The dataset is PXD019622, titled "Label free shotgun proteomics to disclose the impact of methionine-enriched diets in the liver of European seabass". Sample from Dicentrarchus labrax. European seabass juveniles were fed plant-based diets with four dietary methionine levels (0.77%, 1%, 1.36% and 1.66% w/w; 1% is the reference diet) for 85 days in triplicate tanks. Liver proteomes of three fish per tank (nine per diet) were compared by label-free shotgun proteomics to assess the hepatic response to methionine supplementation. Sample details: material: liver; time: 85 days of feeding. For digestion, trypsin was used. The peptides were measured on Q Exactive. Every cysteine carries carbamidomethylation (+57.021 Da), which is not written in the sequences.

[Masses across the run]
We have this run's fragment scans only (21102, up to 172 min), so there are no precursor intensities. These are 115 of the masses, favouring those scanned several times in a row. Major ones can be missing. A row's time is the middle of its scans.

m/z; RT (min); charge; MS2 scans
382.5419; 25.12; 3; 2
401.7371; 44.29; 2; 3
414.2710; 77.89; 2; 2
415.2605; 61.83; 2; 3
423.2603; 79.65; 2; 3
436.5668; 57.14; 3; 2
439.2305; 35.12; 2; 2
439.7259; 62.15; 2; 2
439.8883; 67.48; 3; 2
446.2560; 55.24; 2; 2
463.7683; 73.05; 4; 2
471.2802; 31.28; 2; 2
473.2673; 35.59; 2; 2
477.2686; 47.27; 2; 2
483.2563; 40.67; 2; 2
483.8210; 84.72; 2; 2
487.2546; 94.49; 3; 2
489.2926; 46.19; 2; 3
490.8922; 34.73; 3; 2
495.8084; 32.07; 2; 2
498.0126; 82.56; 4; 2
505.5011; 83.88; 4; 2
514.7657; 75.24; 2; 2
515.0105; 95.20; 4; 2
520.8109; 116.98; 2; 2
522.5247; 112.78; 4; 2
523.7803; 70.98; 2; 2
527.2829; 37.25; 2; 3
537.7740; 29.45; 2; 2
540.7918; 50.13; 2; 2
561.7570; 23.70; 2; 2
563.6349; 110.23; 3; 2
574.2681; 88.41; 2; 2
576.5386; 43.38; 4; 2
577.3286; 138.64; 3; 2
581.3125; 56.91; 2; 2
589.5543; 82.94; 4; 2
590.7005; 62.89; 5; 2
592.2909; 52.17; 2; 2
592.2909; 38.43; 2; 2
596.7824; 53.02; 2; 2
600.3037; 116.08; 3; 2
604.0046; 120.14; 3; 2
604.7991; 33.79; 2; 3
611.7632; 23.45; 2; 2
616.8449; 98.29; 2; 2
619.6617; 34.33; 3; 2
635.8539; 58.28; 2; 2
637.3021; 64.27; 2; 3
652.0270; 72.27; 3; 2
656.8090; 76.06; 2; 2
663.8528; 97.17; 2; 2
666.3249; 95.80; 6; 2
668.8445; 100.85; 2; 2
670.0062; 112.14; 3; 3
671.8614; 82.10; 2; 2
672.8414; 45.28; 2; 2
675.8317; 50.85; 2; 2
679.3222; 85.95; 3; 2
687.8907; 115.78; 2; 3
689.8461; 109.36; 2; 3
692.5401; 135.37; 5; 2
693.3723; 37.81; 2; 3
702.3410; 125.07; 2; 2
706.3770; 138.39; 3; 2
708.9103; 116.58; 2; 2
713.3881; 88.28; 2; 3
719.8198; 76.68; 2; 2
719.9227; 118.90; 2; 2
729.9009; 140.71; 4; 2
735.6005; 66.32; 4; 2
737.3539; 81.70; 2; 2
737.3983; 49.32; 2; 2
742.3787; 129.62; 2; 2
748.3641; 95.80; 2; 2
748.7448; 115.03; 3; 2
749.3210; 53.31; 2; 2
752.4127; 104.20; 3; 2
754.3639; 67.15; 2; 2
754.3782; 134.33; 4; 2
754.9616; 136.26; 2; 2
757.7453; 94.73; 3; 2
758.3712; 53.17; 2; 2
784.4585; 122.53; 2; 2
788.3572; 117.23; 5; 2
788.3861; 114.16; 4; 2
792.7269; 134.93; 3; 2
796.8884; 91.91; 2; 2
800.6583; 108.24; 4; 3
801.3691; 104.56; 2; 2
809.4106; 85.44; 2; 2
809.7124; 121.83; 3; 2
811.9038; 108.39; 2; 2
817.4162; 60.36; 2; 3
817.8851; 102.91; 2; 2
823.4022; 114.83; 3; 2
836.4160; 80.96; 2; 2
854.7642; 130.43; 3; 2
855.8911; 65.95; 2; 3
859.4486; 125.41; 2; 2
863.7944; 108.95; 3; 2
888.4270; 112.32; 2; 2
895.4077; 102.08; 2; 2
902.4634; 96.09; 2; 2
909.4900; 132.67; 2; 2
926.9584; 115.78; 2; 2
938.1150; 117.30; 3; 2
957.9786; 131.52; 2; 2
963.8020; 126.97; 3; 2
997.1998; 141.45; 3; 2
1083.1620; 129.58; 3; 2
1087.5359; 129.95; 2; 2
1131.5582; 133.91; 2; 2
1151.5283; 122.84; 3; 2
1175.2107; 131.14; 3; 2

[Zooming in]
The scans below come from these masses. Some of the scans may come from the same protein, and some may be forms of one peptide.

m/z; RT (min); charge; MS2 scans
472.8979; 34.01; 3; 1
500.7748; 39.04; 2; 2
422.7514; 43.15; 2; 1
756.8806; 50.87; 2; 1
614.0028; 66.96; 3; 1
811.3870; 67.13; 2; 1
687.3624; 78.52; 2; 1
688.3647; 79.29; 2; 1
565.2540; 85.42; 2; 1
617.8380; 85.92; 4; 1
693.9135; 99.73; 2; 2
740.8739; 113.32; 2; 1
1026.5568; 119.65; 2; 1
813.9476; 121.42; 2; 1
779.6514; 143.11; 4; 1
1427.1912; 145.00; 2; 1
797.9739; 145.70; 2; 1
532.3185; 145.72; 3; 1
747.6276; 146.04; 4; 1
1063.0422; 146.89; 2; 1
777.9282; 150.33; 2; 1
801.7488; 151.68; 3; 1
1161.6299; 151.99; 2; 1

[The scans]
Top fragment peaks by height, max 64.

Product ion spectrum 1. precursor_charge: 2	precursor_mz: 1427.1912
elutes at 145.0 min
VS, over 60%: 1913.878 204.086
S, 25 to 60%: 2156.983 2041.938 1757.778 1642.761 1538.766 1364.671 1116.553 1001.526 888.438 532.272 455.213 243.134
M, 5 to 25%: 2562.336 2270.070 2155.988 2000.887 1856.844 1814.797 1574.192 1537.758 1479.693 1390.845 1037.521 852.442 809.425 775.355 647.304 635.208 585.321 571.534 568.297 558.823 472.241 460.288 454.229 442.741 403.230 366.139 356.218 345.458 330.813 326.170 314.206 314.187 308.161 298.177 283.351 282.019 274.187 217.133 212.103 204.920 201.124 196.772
Putative IDs:
#1 QTLELLNGAGVDYDTFDILQDEEVR [99%]
From: Glutaredoxin domain-containing protein (A0A8C4EST9)
Ion assignments:
ion	m/z
y2	274.19
y3	403.23
y4	532.27
y5	647.30
y6	775.36
y7	888.44
y8	1001.53
y9	1116.55
y11	1364.67
y12	1479.69
y13	1642.76
y14	1757.78
y15	1856.84
y16	1913.88
y18	2041.94
y19	2155.99
b4	472.24
b5	585.32
b2-18	212.10
b3-17	326.17
b4-18	454.23
b4-17	455.21
b5-17	568.30
b8-17	852.44
int(LE)	243.13
int(LEL)	356.22
y19 M+1	2156.98

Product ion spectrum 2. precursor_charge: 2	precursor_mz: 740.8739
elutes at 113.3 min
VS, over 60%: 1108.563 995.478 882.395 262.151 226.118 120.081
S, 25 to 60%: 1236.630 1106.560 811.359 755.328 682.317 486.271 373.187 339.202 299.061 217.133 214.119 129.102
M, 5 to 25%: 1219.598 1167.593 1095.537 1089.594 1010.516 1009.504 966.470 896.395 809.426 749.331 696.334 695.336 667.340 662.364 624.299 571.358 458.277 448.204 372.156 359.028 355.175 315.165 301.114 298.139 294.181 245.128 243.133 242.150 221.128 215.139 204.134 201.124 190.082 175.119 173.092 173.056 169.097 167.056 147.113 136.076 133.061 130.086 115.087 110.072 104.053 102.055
Putative IDs:
#1 FPQLLAESFAN(deam)SR [98%]
From: Fatty acid synthase (A0A8C4H7N3)
Ion assignments:
ion	m/z
y1	175.12
y2	262.15
y6	682.32
y7	811.36
y8	882.40
y9	995.48
y10	1108.56
y11	1236.63
y12^2	667.34
b2	245.13
b3	373.19
b4	486.27
b11	1219.60
b3-18	355.18
a2	217.13
a4	458.28
int(PQ)	226.12
int(QL)	242.15
int(PQL)	339.20
imm. E	102.06
imm. F	120.08

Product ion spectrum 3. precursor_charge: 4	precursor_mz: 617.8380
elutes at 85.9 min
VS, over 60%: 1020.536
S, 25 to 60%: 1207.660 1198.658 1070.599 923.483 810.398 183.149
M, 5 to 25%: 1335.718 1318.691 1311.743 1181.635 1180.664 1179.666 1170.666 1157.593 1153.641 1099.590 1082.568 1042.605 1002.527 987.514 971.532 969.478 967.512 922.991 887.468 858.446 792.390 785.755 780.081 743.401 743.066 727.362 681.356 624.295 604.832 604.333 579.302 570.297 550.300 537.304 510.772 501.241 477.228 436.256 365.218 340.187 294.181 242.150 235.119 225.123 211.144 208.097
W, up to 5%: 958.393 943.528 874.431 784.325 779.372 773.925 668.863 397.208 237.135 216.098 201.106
Putative IDs:
#1 IQSQERPLFLVHPIEGSTAAFK [98%]
From: Fatty acid synthase (A0A8C4H7N3)
Ion assignments:
ion	m/z
y2	294.18
y3	365.22
y4	436.26
y5	537.30
y7	681.36
y8	810.40
y9	923.48
y10	1020.54
y10^2	510.77
y11	1157.59
y11^2	579.30
y20^3	743.07
y21^3	785.76
b2	242.15
b9	1099.59
b9^2	550.30
b11	1311.74
y8-18	792.39
y10-18	1002.53
y11-18^2	570.30
b2-17	225.12
b9-17	1082.57
int(PL-28)	183.15
int(PL)	211.14
int(QS)	216.10
int(HP)	235.12
int(VH)	237.14
int(PIE)	340.19
int(PIEG)	397.21
int(SQER)	501.24
y20^3 M+1	743.40

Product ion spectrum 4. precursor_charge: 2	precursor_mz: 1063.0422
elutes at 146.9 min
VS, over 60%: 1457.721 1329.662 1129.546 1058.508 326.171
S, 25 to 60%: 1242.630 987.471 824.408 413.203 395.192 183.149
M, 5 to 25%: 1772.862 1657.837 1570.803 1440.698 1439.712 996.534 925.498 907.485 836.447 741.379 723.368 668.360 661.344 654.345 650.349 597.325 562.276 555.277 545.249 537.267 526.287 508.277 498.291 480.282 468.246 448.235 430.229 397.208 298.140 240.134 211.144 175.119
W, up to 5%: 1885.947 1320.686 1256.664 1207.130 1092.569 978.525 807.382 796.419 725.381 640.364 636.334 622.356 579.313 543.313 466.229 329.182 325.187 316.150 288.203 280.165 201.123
Putative IDs:
#1 AAPLDSIQSLAAYYVNCIR [99%]
From: Fatty acid synthase (A0A8C4H7N3)
Ion assignments:
ion	m/z
y1	175.12
y2	288.20
y3	448.24
y4	562.28
y5	661.34
y6	824.41
y7	987.47
y8	1058.51
y9	1129.55
y10	1242.63
y11	1329.66
y12	1457.72
y13	1570.80
y14	1657.84
y15	1772.86
y16	1885.95
b3	240.13
b5	468.25
b6	555.28
b7	668.36
b8	796.42
b10	996.53
y4-17	545.25
y6-17	807.38
y12-18	1439.71
y12-17	1440.70
b6-18	537.27
b7-18	650.35
b10-18	978.53
a7	640.36
int(PL-28)	183.15
int(SI)	201.12
int(PL)	211.14
int(LDS-18)	298.14
int(LDS)	316.15
int(PLD)	326.17
int(SIQ)	329.18
int(APLD)	397.21
int(PLDS)	413.20
int(PLDSI)	526.29
int(PLDSIQ)	654.35

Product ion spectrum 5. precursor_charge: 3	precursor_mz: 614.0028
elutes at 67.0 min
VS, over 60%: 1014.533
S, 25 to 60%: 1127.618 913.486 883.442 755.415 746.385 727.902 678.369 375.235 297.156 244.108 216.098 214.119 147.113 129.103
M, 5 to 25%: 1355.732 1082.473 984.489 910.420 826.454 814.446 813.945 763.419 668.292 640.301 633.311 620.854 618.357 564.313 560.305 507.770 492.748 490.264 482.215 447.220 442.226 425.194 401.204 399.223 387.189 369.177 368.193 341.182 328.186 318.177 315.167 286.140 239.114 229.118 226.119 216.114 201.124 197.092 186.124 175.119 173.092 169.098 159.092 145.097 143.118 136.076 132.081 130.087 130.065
Putative IDs:
#1 VNTAVDLITSAHKDISR [99%]
From: Fatty acid synthase (A0A8C4H7N3)
Ion assignments:
ion	m/z
y1	175.12
y3	375.24
y4	490.26
y5	618.36
y6	755.42
y8	913.49
y9^2	507.77
y10	1127.62
y10^2	564.31
y11^2	620.85
y12	1355.73
y12^2	678.37
y13^2	727.90
y14^2	763.42
y15^2	813.95
b2	214.12
b3	315.17
b2-17	197.09
b3-18	297.16
b4-18	368.19
b4-17	369.18
a2	186.12
int(TA-28)	145.10
int(TA)	173.09
int(IS)	201.12
int(NT)	216.10
int(DL)	229.12
int(AVD)	286.14
int(VDL)	328.19
int(TAVD)	387.19
int(AVDL)	399.22
y15^2 M+1	814.45

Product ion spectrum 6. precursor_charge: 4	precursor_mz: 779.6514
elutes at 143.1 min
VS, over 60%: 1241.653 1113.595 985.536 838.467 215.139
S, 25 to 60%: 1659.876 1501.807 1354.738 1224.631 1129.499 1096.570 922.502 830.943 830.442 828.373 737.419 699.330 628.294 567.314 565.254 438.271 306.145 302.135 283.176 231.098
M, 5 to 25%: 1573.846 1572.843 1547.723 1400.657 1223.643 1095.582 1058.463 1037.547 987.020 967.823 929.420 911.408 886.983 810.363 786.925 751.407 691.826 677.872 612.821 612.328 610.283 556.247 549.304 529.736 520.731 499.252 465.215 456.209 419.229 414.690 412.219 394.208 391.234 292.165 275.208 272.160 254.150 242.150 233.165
Putative IDs:
#1 LTPGKESEAETEALSAFIQQFTGIEYKK [99%]
From: Fatty acid synthase (A0A8C4H7N3)
Ion assignments:
ion	m/z
y2	275.21
y3	438.27
y4	567.31
y6	737.42
y7	838.47
y8	985.54
y9	1113.60
y10	1241.65
y11	1354.74
y11^2	677.87
y12	1501.81
y12^2	751.41
y13	1572.84
y13^2	786.93
y14	1659.88
y14^2	830.44
y15^2	886.98
y16^2	922.50
y17^2	987.02
y18^2	1037.55
y26^3	967.82
b2	215.14
y4-18	549.30
y9-18	1095.58
y9-17	1096.57
y10-18	1223.64
y10-17	1224.63
y10-18^2	612.33
y10-17^2	612.82
b12-17^2	628.29
int(ET)	231.10
int(IQ)	242.15
int(ALS-18)	254.15
int(ALS)	272.16
int(PGK)	283.18
int(YK)	292.17
int(AET)	302.14
int(SAF)	306.15
int(PGKE)	412.22
int(LSAF)	419.23
int(PGKES)	499.25
y14^2 M+1	830.94
y13 M+1	1573.85

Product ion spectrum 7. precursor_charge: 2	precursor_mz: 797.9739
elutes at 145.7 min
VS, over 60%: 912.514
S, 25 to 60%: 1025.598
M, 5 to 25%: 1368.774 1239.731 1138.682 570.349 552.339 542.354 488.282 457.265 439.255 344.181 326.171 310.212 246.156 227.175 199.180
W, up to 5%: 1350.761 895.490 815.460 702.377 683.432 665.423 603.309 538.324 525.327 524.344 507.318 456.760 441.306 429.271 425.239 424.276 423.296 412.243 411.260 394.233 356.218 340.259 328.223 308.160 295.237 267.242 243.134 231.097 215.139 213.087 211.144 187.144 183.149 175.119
Putative IDs:
#1 LLETLLPLVDLEAR [99%]
From: Fatty acid synthase (A0A8C4H7N3)
Ion assignments:
ion	m/z
y1	175.12
y2	246.16
y4	488.28
y5	603.31
y6	702.38
y7	815.46
y8	912.51
y8^2	456.76
y9	1025.60
y10	1138.68
y11	1239.73
y12	1368.77
b2	227.18
b3	356.22
b4	457.27
b5	570.35
b6	683.43
y8-17	895.49
y12-18	1350.76
b4-18	439.26
b5-18	552.34
b6-18	665.42
a2	199.18
a3	328.22
a4	429.27
a5	542.35
int(LP-28)	183.15
int(TL-28)	187.14
int(LP)	211.14
int(ET-18)	213.09
int(TL)	215.14
int(ET)	231.10
int(LE)	243.13
int(PLV)	310.21
int(LET-18)	326.17
int(LET)	344.18
int(LPLV)	423.30
int(PLVD)	425.24
int(PLVDL)	538.32

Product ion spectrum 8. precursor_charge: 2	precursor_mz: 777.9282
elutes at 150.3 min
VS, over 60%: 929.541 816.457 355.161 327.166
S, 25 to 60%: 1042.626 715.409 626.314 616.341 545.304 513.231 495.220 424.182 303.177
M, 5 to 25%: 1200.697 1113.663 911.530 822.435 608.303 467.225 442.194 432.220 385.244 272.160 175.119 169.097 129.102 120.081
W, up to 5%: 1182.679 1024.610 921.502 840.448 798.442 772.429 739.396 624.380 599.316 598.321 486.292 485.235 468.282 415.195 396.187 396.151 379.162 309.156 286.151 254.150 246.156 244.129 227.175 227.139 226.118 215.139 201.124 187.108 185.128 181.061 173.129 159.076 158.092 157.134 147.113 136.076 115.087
Putative IDs:
#1 (pyro)-QSGVSALLTVALEGAR [99%]
From: Collagen type VI alpha 6 chain (LOC127362922, A0A8P4GET1)
Ion assignments:
ion	m/z
y1	175.12
y2	246.16
y3	303.18
y4	432.22
y5	545.30
y6	616.34
y7	715.41
y8	816.46
y9	929.54
y10	1042.63
y11	1113.66
y12	1200.70
b4	355.16
b5	442.19
b6	513.23
b7	626.31
b8	739.40
b9	840.45
y1-17	158.09
y3-17	286.15
y4-17	415.20
y6-17	599.32
y8-18	798.44
y9-18	911.53
y10-18	1024.61
y12-18	1182.68
b2-18	181.06
b5-18	424.18
b6-18	495.22
b7-18	608.30
b9-18	822.44
b10-18	921.50
a4	327.17
a6	485.24
a7	598.32
int(AL-28)	157.13
int(SA)	159.08
int(VS-18)	169.10
int(TV-28)	173.13
int(AL)	185.13
int(VS)	187.11
int(TV)	201.12
int(LT)	215.14
int(SGV-18)	226.12
int(LL)	227.18
int(SGV)	244.13
int(SAL-18)	254.15
int(SAL)	272.16
int(SALL)	385.24

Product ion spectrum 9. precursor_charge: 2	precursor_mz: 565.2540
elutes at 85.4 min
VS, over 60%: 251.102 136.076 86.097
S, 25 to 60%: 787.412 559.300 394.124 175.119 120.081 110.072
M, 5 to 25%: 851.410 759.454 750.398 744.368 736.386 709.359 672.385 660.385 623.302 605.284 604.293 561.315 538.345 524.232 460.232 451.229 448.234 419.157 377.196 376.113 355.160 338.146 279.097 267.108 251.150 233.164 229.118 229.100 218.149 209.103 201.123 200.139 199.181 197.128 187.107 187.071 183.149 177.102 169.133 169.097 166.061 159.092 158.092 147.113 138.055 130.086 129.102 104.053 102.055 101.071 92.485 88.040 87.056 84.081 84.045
Putative IDs:
#1 DYDIVM(ox)AMR [95%]
#2 DYDIVMAM(ox)R [5%]
From: Fatty acid synthase (A0A8C4H7N3)
Ion assignments (top candidate):
ion	m/z
y1	175.12
y3	377.20
y4	524.23
y5	623.30
y6	736.39
y7	851.41
b2	279.10
b3	394.12
y1-17	158.09
y4-64	460.23
y5-64	559.30
y6-64	672.39
y7-64	787.41
b3-18	376.11
a1	88.04
a2	251.10
int(DI-28)	201.12
int(DI)	229.12
imm. L/I	86.10
imm. M	104.05
imm. Y	136.08

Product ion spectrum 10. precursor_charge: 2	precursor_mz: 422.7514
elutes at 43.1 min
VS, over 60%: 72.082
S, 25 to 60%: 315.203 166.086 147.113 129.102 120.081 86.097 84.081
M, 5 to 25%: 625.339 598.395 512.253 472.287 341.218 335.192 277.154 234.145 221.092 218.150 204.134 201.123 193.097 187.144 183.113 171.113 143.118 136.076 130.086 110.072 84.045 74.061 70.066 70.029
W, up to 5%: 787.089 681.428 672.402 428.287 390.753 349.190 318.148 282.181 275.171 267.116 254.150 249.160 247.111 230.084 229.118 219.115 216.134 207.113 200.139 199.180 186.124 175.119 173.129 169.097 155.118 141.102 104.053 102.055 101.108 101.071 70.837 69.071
Putative IDs:
#1 VM(ox)GLLPAK [99%]
From: Fatty acid synthase (A0A8C4H7N3)
Ion assignments:
ion	m/z
y1	147.11
y2	218.15
y3	315.20
y4	428.29
y6	598.40
b2	247.11
y1-18	129.10
y1-17	130.09
y2-18	200.14
y2-17	201.12
y7-64	681.43
b2-64	183.11
a2	219.12
prec-64^2	390.75
int(PA-28)	141.10
int(GL-28)	143.12
int(PA)	169.10
int(GL)	171.11
int(LPA)	282.18
int(M(ox)GL)	318.15
imm. P	70.07
imm. V	72.08
imm. K-17	84.08
imm. L/I	86.10
imm. K	101.11
imm. M	104.05

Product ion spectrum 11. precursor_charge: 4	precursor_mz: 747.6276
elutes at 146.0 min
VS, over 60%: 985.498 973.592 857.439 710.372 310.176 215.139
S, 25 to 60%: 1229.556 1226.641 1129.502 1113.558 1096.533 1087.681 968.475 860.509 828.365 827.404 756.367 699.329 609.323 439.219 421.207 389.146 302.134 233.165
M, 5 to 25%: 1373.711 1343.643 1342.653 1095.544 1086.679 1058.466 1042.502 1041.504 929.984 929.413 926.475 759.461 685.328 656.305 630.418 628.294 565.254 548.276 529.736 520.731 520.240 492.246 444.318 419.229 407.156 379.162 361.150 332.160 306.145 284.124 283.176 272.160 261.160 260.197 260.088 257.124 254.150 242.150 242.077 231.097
Compared with scan 6, this peptide measures about 128.10 Da lighter. Shared peaks include scan 6's b2. Moved by the same mass: that scan's y3 to 310.18 (y2 here), y4 to 439.22 (y3 here), y6 to 609.32 (y5 here), y7 to 710.37 (y6 here), y8 to 857.44 (y7 here).
Putative IDs:
#1 LTPGKESEAETEALSAFIQQFTGIEYK [90%]
From: Fatty acid synthase (A0A8C4H7N3)
Ion assignments:
ion	m/z
y2	310.18
y3	439.22
y5	609.32
y6	710.37
y7	857.44
y8	985.50
y9	1113.56
y10	1226.64
y11	1373.71
b2	215.14
b10	1042.50
b13	1343.64
y3-18	421.21
y8-17	968.48
y9-18	1095.54
y9-17	1096.53
y9-18^2	548.28
b12-17^2	628.29
int(ET)	231.10
int(FI-28)	233.17
int(IQ)	242.15
int(ALS-18)	254.15
int(QQ)	257.12
int(FI)	261.16
int(ALS)	272.16
int(PGK)	283.18
int(AET-18)	284.12
int(AET)	302.13
int(SAF)	306.15
int(LSAF)	419.23

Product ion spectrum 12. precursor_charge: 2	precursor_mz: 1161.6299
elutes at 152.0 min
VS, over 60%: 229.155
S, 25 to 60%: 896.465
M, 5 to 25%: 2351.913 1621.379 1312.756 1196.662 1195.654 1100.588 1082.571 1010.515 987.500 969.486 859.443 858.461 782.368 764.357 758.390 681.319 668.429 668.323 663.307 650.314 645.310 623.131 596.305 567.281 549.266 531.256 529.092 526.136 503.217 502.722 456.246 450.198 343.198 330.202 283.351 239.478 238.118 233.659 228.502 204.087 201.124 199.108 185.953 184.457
Putative IDs:
#1 SLLESDLTQLLVNPDGPTVTPL [90%]
From: Fatty acid synthase (A0A8C4H7N3)
Ion assignments:
ion	m/z
y2	229.16
y3	330.20
y9	896.47
y10	1010.52
b2	201.12
b6	645.31
b7	758.39
b8	859.44
b9	987.50
b10	1100.59
b9-18	969.49
b10-18	1082.57
b11-18	1195.65
int(PT)	199.11
int(LTQ)	343.20
int(PDGPTV)	567.28
b11-18 M+1	1196.66

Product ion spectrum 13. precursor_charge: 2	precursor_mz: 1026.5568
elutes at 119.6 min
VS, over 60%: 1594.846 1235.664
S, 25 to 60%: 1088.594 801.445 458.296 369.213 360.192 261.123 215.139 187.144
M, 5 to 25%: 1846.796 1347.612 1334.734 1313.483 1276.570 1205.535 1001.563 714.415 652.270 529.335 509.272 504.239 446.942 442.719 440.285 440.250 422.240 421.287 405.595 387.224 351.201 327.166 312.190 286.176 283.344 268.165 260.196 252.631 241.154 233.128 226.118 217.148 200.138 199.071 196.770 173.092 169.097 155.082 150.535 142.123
Putative IDs:
#1 TIATAPYVFSSISNAAPTLK [99%]
From: Collagen type VI alpha 6 chain (LOC127362922, A0A8P4GET1)
Ion assignments:
ion	m/z
y2	260.20
y4	458.30
y5	529.34
y7	714.42
y8	801.45
y10	1001.56
y11	1088.59
y12	1235.66
y13	1334.73
y15	1594.85
b2	215.14
b3	286.18
b4	387.22
y4-18	440.29
b3-18	268.17
b4-18	369.21
b5-18	440.25
a2	187.14
int(AT-18)	155.08
int(AP)	169.10
int(AT)	173.09
int(PY-28)	233.13
int(PY)	261.12
int(PTL)	312.19
int(PYV)	360.19

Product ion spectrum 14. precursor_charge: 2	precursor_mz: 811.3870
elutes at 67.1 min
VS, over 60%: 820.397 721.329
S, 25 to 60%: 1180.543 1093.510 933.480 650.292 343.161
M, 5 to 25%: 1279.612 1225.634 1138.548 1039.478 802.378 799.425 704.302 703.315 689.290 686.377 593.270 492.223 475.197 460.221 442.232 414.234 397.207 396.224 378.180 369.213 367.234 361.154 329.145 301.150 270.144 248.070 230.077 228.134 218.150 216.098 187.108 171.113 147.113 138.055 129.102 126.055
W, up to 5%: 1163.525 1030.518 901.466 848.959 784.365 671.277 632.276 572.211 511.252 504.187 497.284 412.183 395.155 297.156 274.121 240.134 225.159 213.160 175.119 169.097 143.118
Putative IDs:
#1 LGGDVSCLVAGTNCAK [99%]
From: Electron transfer flavoprotein subunit alpha (etfa, A0A8C4FC33)
Ion assignments:
ion	m/z
y1	147.11
y2	218.15
y3	378.18
y4	492.22
y5	593.27
y6	650.29
y7	721.33
y8	820.40
y9	933.48
y10	1093.51
y11	1180.54
y12	1279.61
b2	171.11
b3	228.13
b4	343.16
b5	442.23
b7	689.29
b8	802.38
y1-18	129.10
y3-17	361.15
y4-17	475.20
y6-18	632.28
y7-18	703.32
y7-17	704.30
y11-17	1163.53
b6-18	511.25
b7-18	671.28
b8-18	784.37
a2	143.12
a5	414.23
int(VS-18)	169.10
int(VS)	187.11
int(LV)	213.16
int(TN)	216.10
int(GGD)	230.08
int(SC)	248.07
int(CL)	274.12
int(GGDV)	329.15
int(VSCL)	460.22

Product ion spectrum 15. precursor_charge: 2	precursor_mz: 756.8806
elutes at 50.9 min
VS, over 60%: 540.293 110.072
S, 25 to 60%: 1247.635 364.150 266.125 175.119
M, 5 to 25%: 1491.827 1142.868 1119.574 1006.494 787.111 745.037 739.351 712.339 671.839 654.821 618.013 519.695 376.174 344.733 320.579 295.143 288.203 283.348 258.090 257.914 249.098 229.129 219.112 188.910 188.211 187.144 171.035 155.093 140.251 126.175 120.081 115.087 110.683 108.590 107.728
Putative IDs:
#1 HQQINQAFEELR [90%]
From: Signal transducer and activator of transcription (LOC127373061, A0A8P4KMN0)
Ion assignments:
ion	m/z
y1	175.12
y2	288.20
y8	1006.49
y9	1119.57
y10	1247.64
b2	266.13
b2-17	249.10
b3-18	376.17
int(AF)	219.11
imm. H	110.07
imm. F	120.08

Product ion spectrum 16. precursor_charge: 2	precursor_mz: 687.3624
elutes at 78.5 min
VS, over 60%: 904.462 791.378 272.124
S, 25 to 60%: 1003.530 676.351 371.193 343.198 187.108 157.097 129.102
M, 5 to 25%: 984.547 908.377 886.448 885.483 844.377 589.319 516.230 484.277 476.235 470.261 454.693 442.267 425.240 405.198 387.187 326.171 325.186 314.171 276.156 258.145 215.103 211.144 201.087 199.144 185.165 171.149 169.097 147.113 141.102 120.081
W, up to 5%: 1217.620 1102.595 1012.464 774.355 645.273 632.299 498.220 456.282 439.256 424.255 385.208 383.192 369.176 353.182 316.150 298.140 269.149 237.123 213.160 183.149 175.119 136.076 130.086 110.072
Putative IDs:
#1 GVDVVLN(deam)SLAEEK [99%]
From: Fatty acid synthase (A0A8C4H7N3)
Ion assignments:
ion	m/z
y1	147.11
y2	276.16
y3	405.20
y4	476.24
y5	589.32
y6	676.35
y7	791.38
y8	904.46
y9	1003.53
y10	1102.60
y11	1217.62
b2	157.10
b3	272.12
b4	371.19
b5	470.26
y1-17	130.09
y2-18	258.15
y3-18	387.19
y7-17	774.36
y8-18	886.45
b4-18	353.18
a2	129.10
a4	343.20
a5	442.27
int(VV-28)	171.15
int(VL-28)	185.17
int(VD-28)	187.11
int(VV)	199.14
int(AE)	201.09
int(VL)	213.16
int(VD)	215.10
int(LN(deam)S-18)	298.14
int(VDV)	314.17
int(LN(deam)S)	316.15

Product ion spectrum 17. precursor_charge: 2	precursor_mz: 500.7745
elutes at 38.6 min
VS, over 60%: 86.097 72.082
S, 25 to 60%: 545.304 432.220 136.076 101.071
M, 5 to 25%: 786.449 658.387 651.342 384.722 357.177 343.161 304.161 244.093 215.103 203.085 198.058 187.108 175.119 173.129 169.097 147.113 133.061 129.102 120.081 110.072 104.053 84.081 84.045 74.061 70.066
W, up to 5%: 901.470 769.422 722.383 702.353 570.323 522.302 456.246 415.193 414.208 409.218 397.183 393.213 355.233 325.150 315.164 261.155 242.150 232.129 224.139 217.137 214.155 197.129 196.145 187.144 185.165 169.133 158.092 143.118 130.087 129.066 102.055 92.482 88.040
Putative IDs:
#1 VDQLLQER [99%]
From: Sulfotransferase (sult3st1, A0A8C4E6I1)
Ion assignments:
ion	m/z
y1	175.12
y2	304.16
y3	432.22
y4	545.30
y5	658.39
y6	786.45
y7	901.47
b2	215.10
b3	343.16
b4	456.25
y1-17	158.09
y3-18	414.21
y3-17	415.19
y6-17	769.42
y6-18^2	384.72
b3-18	325.15
a2	187.11
a3	315.16
int(QL-28)	214.16
int(QL)	242.15
int(DQ)	244.09
int(QLL)	355.23
int(DQL)	357.18
imm. V	72.08
imm. E-18	84.05
imm. L/I	86.10
imm. D	88.04
imm. Q	101.07
imm. E	102.06

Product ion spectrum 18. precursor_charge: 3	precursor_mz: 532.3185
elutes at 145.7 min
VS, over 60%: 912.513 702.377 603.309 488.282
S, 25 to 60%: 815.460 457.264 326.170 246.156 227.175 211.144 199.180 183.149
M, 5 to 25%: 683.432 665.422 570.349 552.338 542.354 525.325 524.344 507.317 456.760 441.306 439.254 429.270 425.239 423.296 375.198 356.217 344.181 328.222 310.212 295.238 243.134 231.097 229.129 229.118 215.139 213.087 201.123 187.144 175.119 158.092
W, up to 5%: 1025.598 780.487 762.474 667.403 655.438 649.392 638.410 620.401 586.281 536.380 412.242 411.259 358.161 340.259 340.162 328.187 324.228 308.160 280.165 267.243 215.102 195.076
Same neutral mass as scan 7, at another charge and at about the same time. Shared peaks include that scan's y2, y4, y5, y6, y7, y8, y8^2 and y9.
Putative IDs:
#1 LLETLLPLVDLEAR [99%]
From: Fatty acid synthase (A0A8C4H7N3)
Ion assignments:
ion	m/z
y1	175.12
y2	246.16
y3	375.20
y4	488.28
y5	603.31
y6	702.38
y7	815.46
y8	912.51
y8^2	456.76
y9	1025.60
b2	227.18
b3	356.22
b4	457.26
b5	570.35
b6	683.43
b7	780.49
y1-17	158.09
y2-17	229.13
y5-17	586.28
b4-18	439.25
b5-18	552.34
b6-18	665.42
b7-18	762.47
a2	199.18
a3	328.22
a4	429.27
a5	542.35
a6	655.44
int(LP-28)	183.15
int(TL-28)	187.14
int(DL-28)	201.12
int(LP)	211.14
int(ET-18)	213.09
int(VD)	215.10
int(TL)	215.14
int(DL)	229.12
int(ET)	231.10
int(LE)	243.13
int(PLV)	310.21
int(LLP)	324.23
int(LET-18)	326.17
int(LVD)	328.19
int(LET)	344.18
int(DLE)	358.16
int(LPLV)	423.30
int(PLVD)	425.24

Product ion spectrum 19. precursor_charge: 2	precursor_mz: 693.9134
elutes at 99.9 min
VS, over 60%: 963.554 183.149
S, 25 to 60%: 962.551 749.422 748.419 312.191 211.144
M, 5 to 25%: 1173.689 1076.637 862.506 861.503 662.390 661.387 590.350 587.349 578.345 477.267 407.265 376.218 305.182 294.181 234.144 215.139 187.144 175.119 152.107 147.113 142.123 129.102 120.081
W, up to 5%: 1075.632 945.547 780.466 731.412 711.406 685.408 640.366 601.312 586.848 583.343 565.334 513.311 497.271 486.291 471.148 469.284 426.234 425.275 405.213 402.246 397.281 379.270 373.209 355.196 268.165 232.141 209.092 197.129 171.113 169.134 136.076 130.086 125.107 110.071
Putative IDs:
#1 LTPITLSAITAASK [99%]
From: Electron transfer flavoprotein subunit alpha (etfa, A0A8C4FC33)
Ion assignments:
ion	m/z
y1	147.11
y2	234.14
y3	305.18
y4	376.22
y5	477.27
y6	590.35
y7	661.39
y8	748.42
y9	861.50
y10	962.55
y11	1075.63
y12^2	586.85
b2	215.14
b3	312.19
b4	425.28
y1-18	129.10
y1-17	130.09
b2-18	197.13
b3-18	294.18
b4-18	407.27
a2	187.14
a4	397.28
int(TLSA)	373.21
int(PITLSA)	583.34

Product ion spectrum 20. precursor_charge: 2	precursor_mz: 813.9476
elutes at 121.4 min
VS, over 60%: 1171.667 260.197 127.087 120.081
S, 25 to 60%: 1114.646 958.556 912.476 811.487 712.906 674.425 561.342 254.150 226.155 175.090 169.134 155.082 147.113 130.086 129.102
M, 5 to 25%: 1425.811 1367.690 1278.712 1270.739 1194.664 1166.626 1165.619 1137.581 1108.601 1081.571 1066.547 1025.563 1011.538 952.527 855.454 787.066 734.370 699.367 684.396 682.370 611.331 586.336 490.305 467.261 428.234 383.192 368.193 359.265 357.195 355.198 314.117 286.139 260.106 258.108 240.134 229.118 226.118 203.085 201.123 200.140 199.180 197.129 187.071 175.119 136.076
Putative IDs:
#1 AMGPVGGVFHLAMVLK [99%]
From: Fatty acid synthase (A0A8C4H7N3)
Ion assignments:
ion	m/z
y1	147.11
y2	260.20
y3	359.27
y4	490.31
y5	561.34
y6	674.43
y7	811.49
y8	958.56
y10	1114.65
y11	1171.67
y11^2	586.34
y12	1270.74
y13^2	684.40
y14^2	712.91
b2	203.09
b3	260.11
b11	1066.55
b12	1137.58
b14	1367.69
y1-18	129.10
y1-17	130.09
a2	175.09
int(GP-28)	127.09
int(GP)	155.08
int(PV-28)	169.13
int(PV)	197.13
int(GPV)	254.15
imm. F	120.08

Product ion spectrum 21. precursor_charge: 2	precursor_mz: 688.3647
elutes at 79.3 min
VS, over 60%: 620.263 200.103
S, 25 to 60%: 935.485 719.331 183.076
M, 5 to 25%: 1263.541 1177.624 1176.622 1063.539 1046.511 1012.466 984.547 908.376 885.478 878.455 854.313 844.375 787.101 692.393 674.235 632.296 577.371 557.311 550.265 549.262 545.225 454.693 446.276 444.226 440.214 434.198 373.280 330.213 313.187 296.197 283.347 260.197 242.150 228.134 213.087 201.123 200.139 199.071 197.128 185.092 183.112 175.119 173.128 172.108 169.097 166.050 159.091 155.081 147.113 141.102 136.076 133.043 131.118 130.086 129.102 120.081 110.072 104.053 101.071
Putative IDs:
#1 AQLQGGEDGFLLK [99%]
From: Signal transducer and activator of transcription (LOC127373061, A0A8P4KMN0)
Ion assignments:
ion	m/z
y1	147.11
y2	260.20
y3	373.28
y5	577.37
y6	692.39
y8	878.46
y9	935.49
y10	1063.54
y11	1176.62
b2	200.10
b3	313.19
y1-18	129.10
y1-17	130.09
y10-17	1046.51
b2-17	183.08
a2	172.11
imm. Q	101.07
imm. F	120.08
y11 M+1	1177.62

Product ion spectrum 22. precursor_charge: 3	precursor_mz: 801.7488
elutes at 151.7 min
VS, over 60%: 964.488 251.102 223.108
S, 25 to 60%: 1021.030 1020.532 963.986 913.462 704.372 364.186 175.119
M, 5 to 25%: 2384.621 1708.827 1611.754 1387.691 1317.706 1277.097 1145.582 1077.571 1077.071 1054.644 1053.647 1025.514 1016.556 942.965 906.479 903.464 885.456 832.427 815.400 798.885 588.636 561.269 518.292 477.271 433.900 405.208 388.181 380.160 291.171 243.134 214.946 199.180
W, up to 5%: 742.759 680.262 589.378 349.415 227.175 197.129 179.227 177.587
Putative IDs:
#1 SYIITGGLGGFGLELAQWLTER plus a sodium ion in place of a proton (+21.982 Da), site not determined [90%]
From: Fatty acid synthase (A0A8C4H7N3)
Ion assignments:
ion	m/z
y1	175.12
y3	405.21
y4	518.29
y5	704.37
y6	832.43
y7	903.46
y8	1016.56
y17^2	913.46
y18^2	963.99
y19^2	1020.53
y20^2	1077.07
b2	251.10
b3	364.19
b4	477.27
b14	1387.69
y3-17	388.18
y6-17	815.40
y7-18	885.46
a2	223.11
int(II-28)	199.18
int(II)	227.18
y18^2 M+1	964.49
y19^2 M+1	1021.03
y20^2 M+1	1077.57

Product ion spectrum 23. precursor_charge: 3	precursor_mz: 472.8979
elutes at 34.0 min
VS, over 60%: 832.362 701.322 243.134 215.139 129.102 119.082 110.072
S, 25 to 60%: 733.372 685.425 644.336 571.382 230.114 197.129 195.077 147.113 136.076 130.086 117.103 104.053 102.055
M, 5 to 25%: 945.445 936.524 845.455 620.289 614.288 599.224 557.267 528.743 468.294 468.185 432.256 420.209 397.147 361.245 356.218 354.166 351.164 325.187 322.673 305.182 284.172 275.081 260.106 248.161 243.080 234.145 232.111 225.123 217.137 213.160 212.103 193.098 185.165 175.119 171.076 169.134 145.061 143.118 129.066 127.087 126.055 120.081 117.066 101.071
Putative IDs:
#1 TQLEIMSGHDASK [99%]
From: Collagen type VI alpha 6 chain (LOC127362922, A0A8P4GET1)
Ion assignments:
ion	m/z
y1	147.11
y2	234.15
y3	305.18
y4	420.21
y5	557.27
y6	614.29
y7	701.32
y7^2	351.16
y8	832.36
y9	945.45
b2	230.11
y1-18	129.10
y1-17	130.09
y10-18^2	528.74
b2-18	212.10
b3-18	325.19
int(LEI)	356.22
int(SGHD)	397.15
imm. Q	101.07
imm. E	102.06
imm. M	104.05
imm. H	110.07
Probably mixed in: VCNPIITK (2+), giving y2 248.16, b2 260.11, y3 361.25, y5 571.38, y6 685.43, y7 845.46

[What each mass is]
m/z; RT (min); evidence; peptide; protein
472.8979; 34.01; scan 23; TQLEIMSGHDASK; Collagen type VI alpha 6 chain (A0A8P4GET1)
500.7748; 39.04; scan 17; VDQLLQER; sult3st1
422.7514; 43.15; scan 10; VM(ox)GLLPAK; Fatty acid synthase (A0A8C4H7N3)
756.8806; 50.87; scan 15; HQQINQAFEELR; Signal transducer and activator of transcription (A0A8P4KMN0)
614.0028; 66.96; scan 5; VNTAVDLITSAHKDISR; Fatty acid synthase (A0A8C4H7N3)
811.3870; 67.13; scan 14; LGGDVSCLVAGTNCAK; etfa
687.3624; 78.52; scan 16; GVDVVLN(deam)SLAEEK; Fatty acid synthase (A0A8C4H7N3)
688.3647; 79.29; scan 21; AQLQGGEDGFLLK; Signal transducer and activator of transcription (A0A8P4KMN0)
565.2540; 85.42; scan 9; DYDIVM(ox)AMR (site uncertain); Fatty acid synthase (A0A8C4H7N3)
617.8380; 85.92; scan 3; IQSQERPLFLVHPIEGSTAAFK; Fatty acid synthase (A0A8C4H7N3)
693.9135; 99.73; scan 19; LTPITLSAITAASK; etfa
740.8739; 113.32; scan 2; FPQLLAESFAN(deam)SR; Fatty acid synthase (A0A8C4H7N3)
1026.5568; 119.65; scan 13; TIATAPYVFSSISNAAPTLK; Collagen type VI alpha 6 chain (A0A8P4GET1)
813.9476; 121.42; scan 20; AMGPVGGVFHLAMVLK; Fatty acid synthase (A0A8C4H7N3)
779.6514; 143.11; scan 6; LTPGKESEAETEALSAFIQQFTGIEYKK; Fatty acid synthase (A0A8C4H7N3)
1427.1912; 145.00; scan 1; QTLELLNGAGVDYDTFDILQDEEVR; Glutaredoxin domain-containing protein (A0A8C4EST9)
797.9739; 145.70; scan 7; LLETLLPLVDLEAR; Fatty acid synthase (A0A8C4H7N3)
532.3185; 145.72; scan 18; LLETLLPLVDLEAR; Fatty acid synthase (A0A8C4H7N3)
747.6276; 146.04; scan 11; LTPGKESEAETEALSAFIQQFTGIEYK; Fatty acid synthase (A0A8C4H7N3)
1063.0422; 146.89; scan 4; AAPLDSIQSLAAYYVNCIR; Fatty acid synthase (A0A8C4H7N3)
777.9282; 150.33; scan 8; (pyro)-QSGVSALLTVALEGAR; Collagen type VI alpha 6 chain (A0A8P4GET1)
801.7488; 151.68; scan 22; SYIITGGLGGFGLELAQWLTER with a sodium ion in place of a proton (+21.982 Da) (unlocalised); Fatty acid synthase (A0A8C4H7N3)
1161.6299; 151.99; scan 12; SLLESDLTQLLVNPDGPTVTPL; Fatty acid synthase (A0A8C4H7N3)

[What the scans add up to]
- Scans 2, 3, 4, 5, 6, 7, 9, 10, 11, 12, 16, 18, 20 and 22: 13 peptides of Fatty acid synthase (A0A8C4H7N3). These scans cover residues 1600-1607, 1699-1711, 1727-1739, 1873-1894, 1948-1963, 2156-2164, 2200-2221, 2224-2245, 2263-2281 and 2339-2397 of its 2495 residues.
- Scans 8, 13 and 23: 3 peptides of Collagen type VI alpha 6 chain (LOC127362922, A0A8P4GET1). These scans cover residues 582-601, 1349-1361 and 1726-1741 of its 2779 residues.
- Scans 14 and 19: 2 peptides of Electron transfer flavoprotein subunit alpha (etfa, A0A8C4FC33). These scans cover residues 34-63 of its 332 residues.
- Scans 15 and 21: 2 peptides of Signal transducer and activator of transcription (LOC127373061, A0A8P4KMN0). These scans cover residues 72-84 and 144-155 of its 794 residues.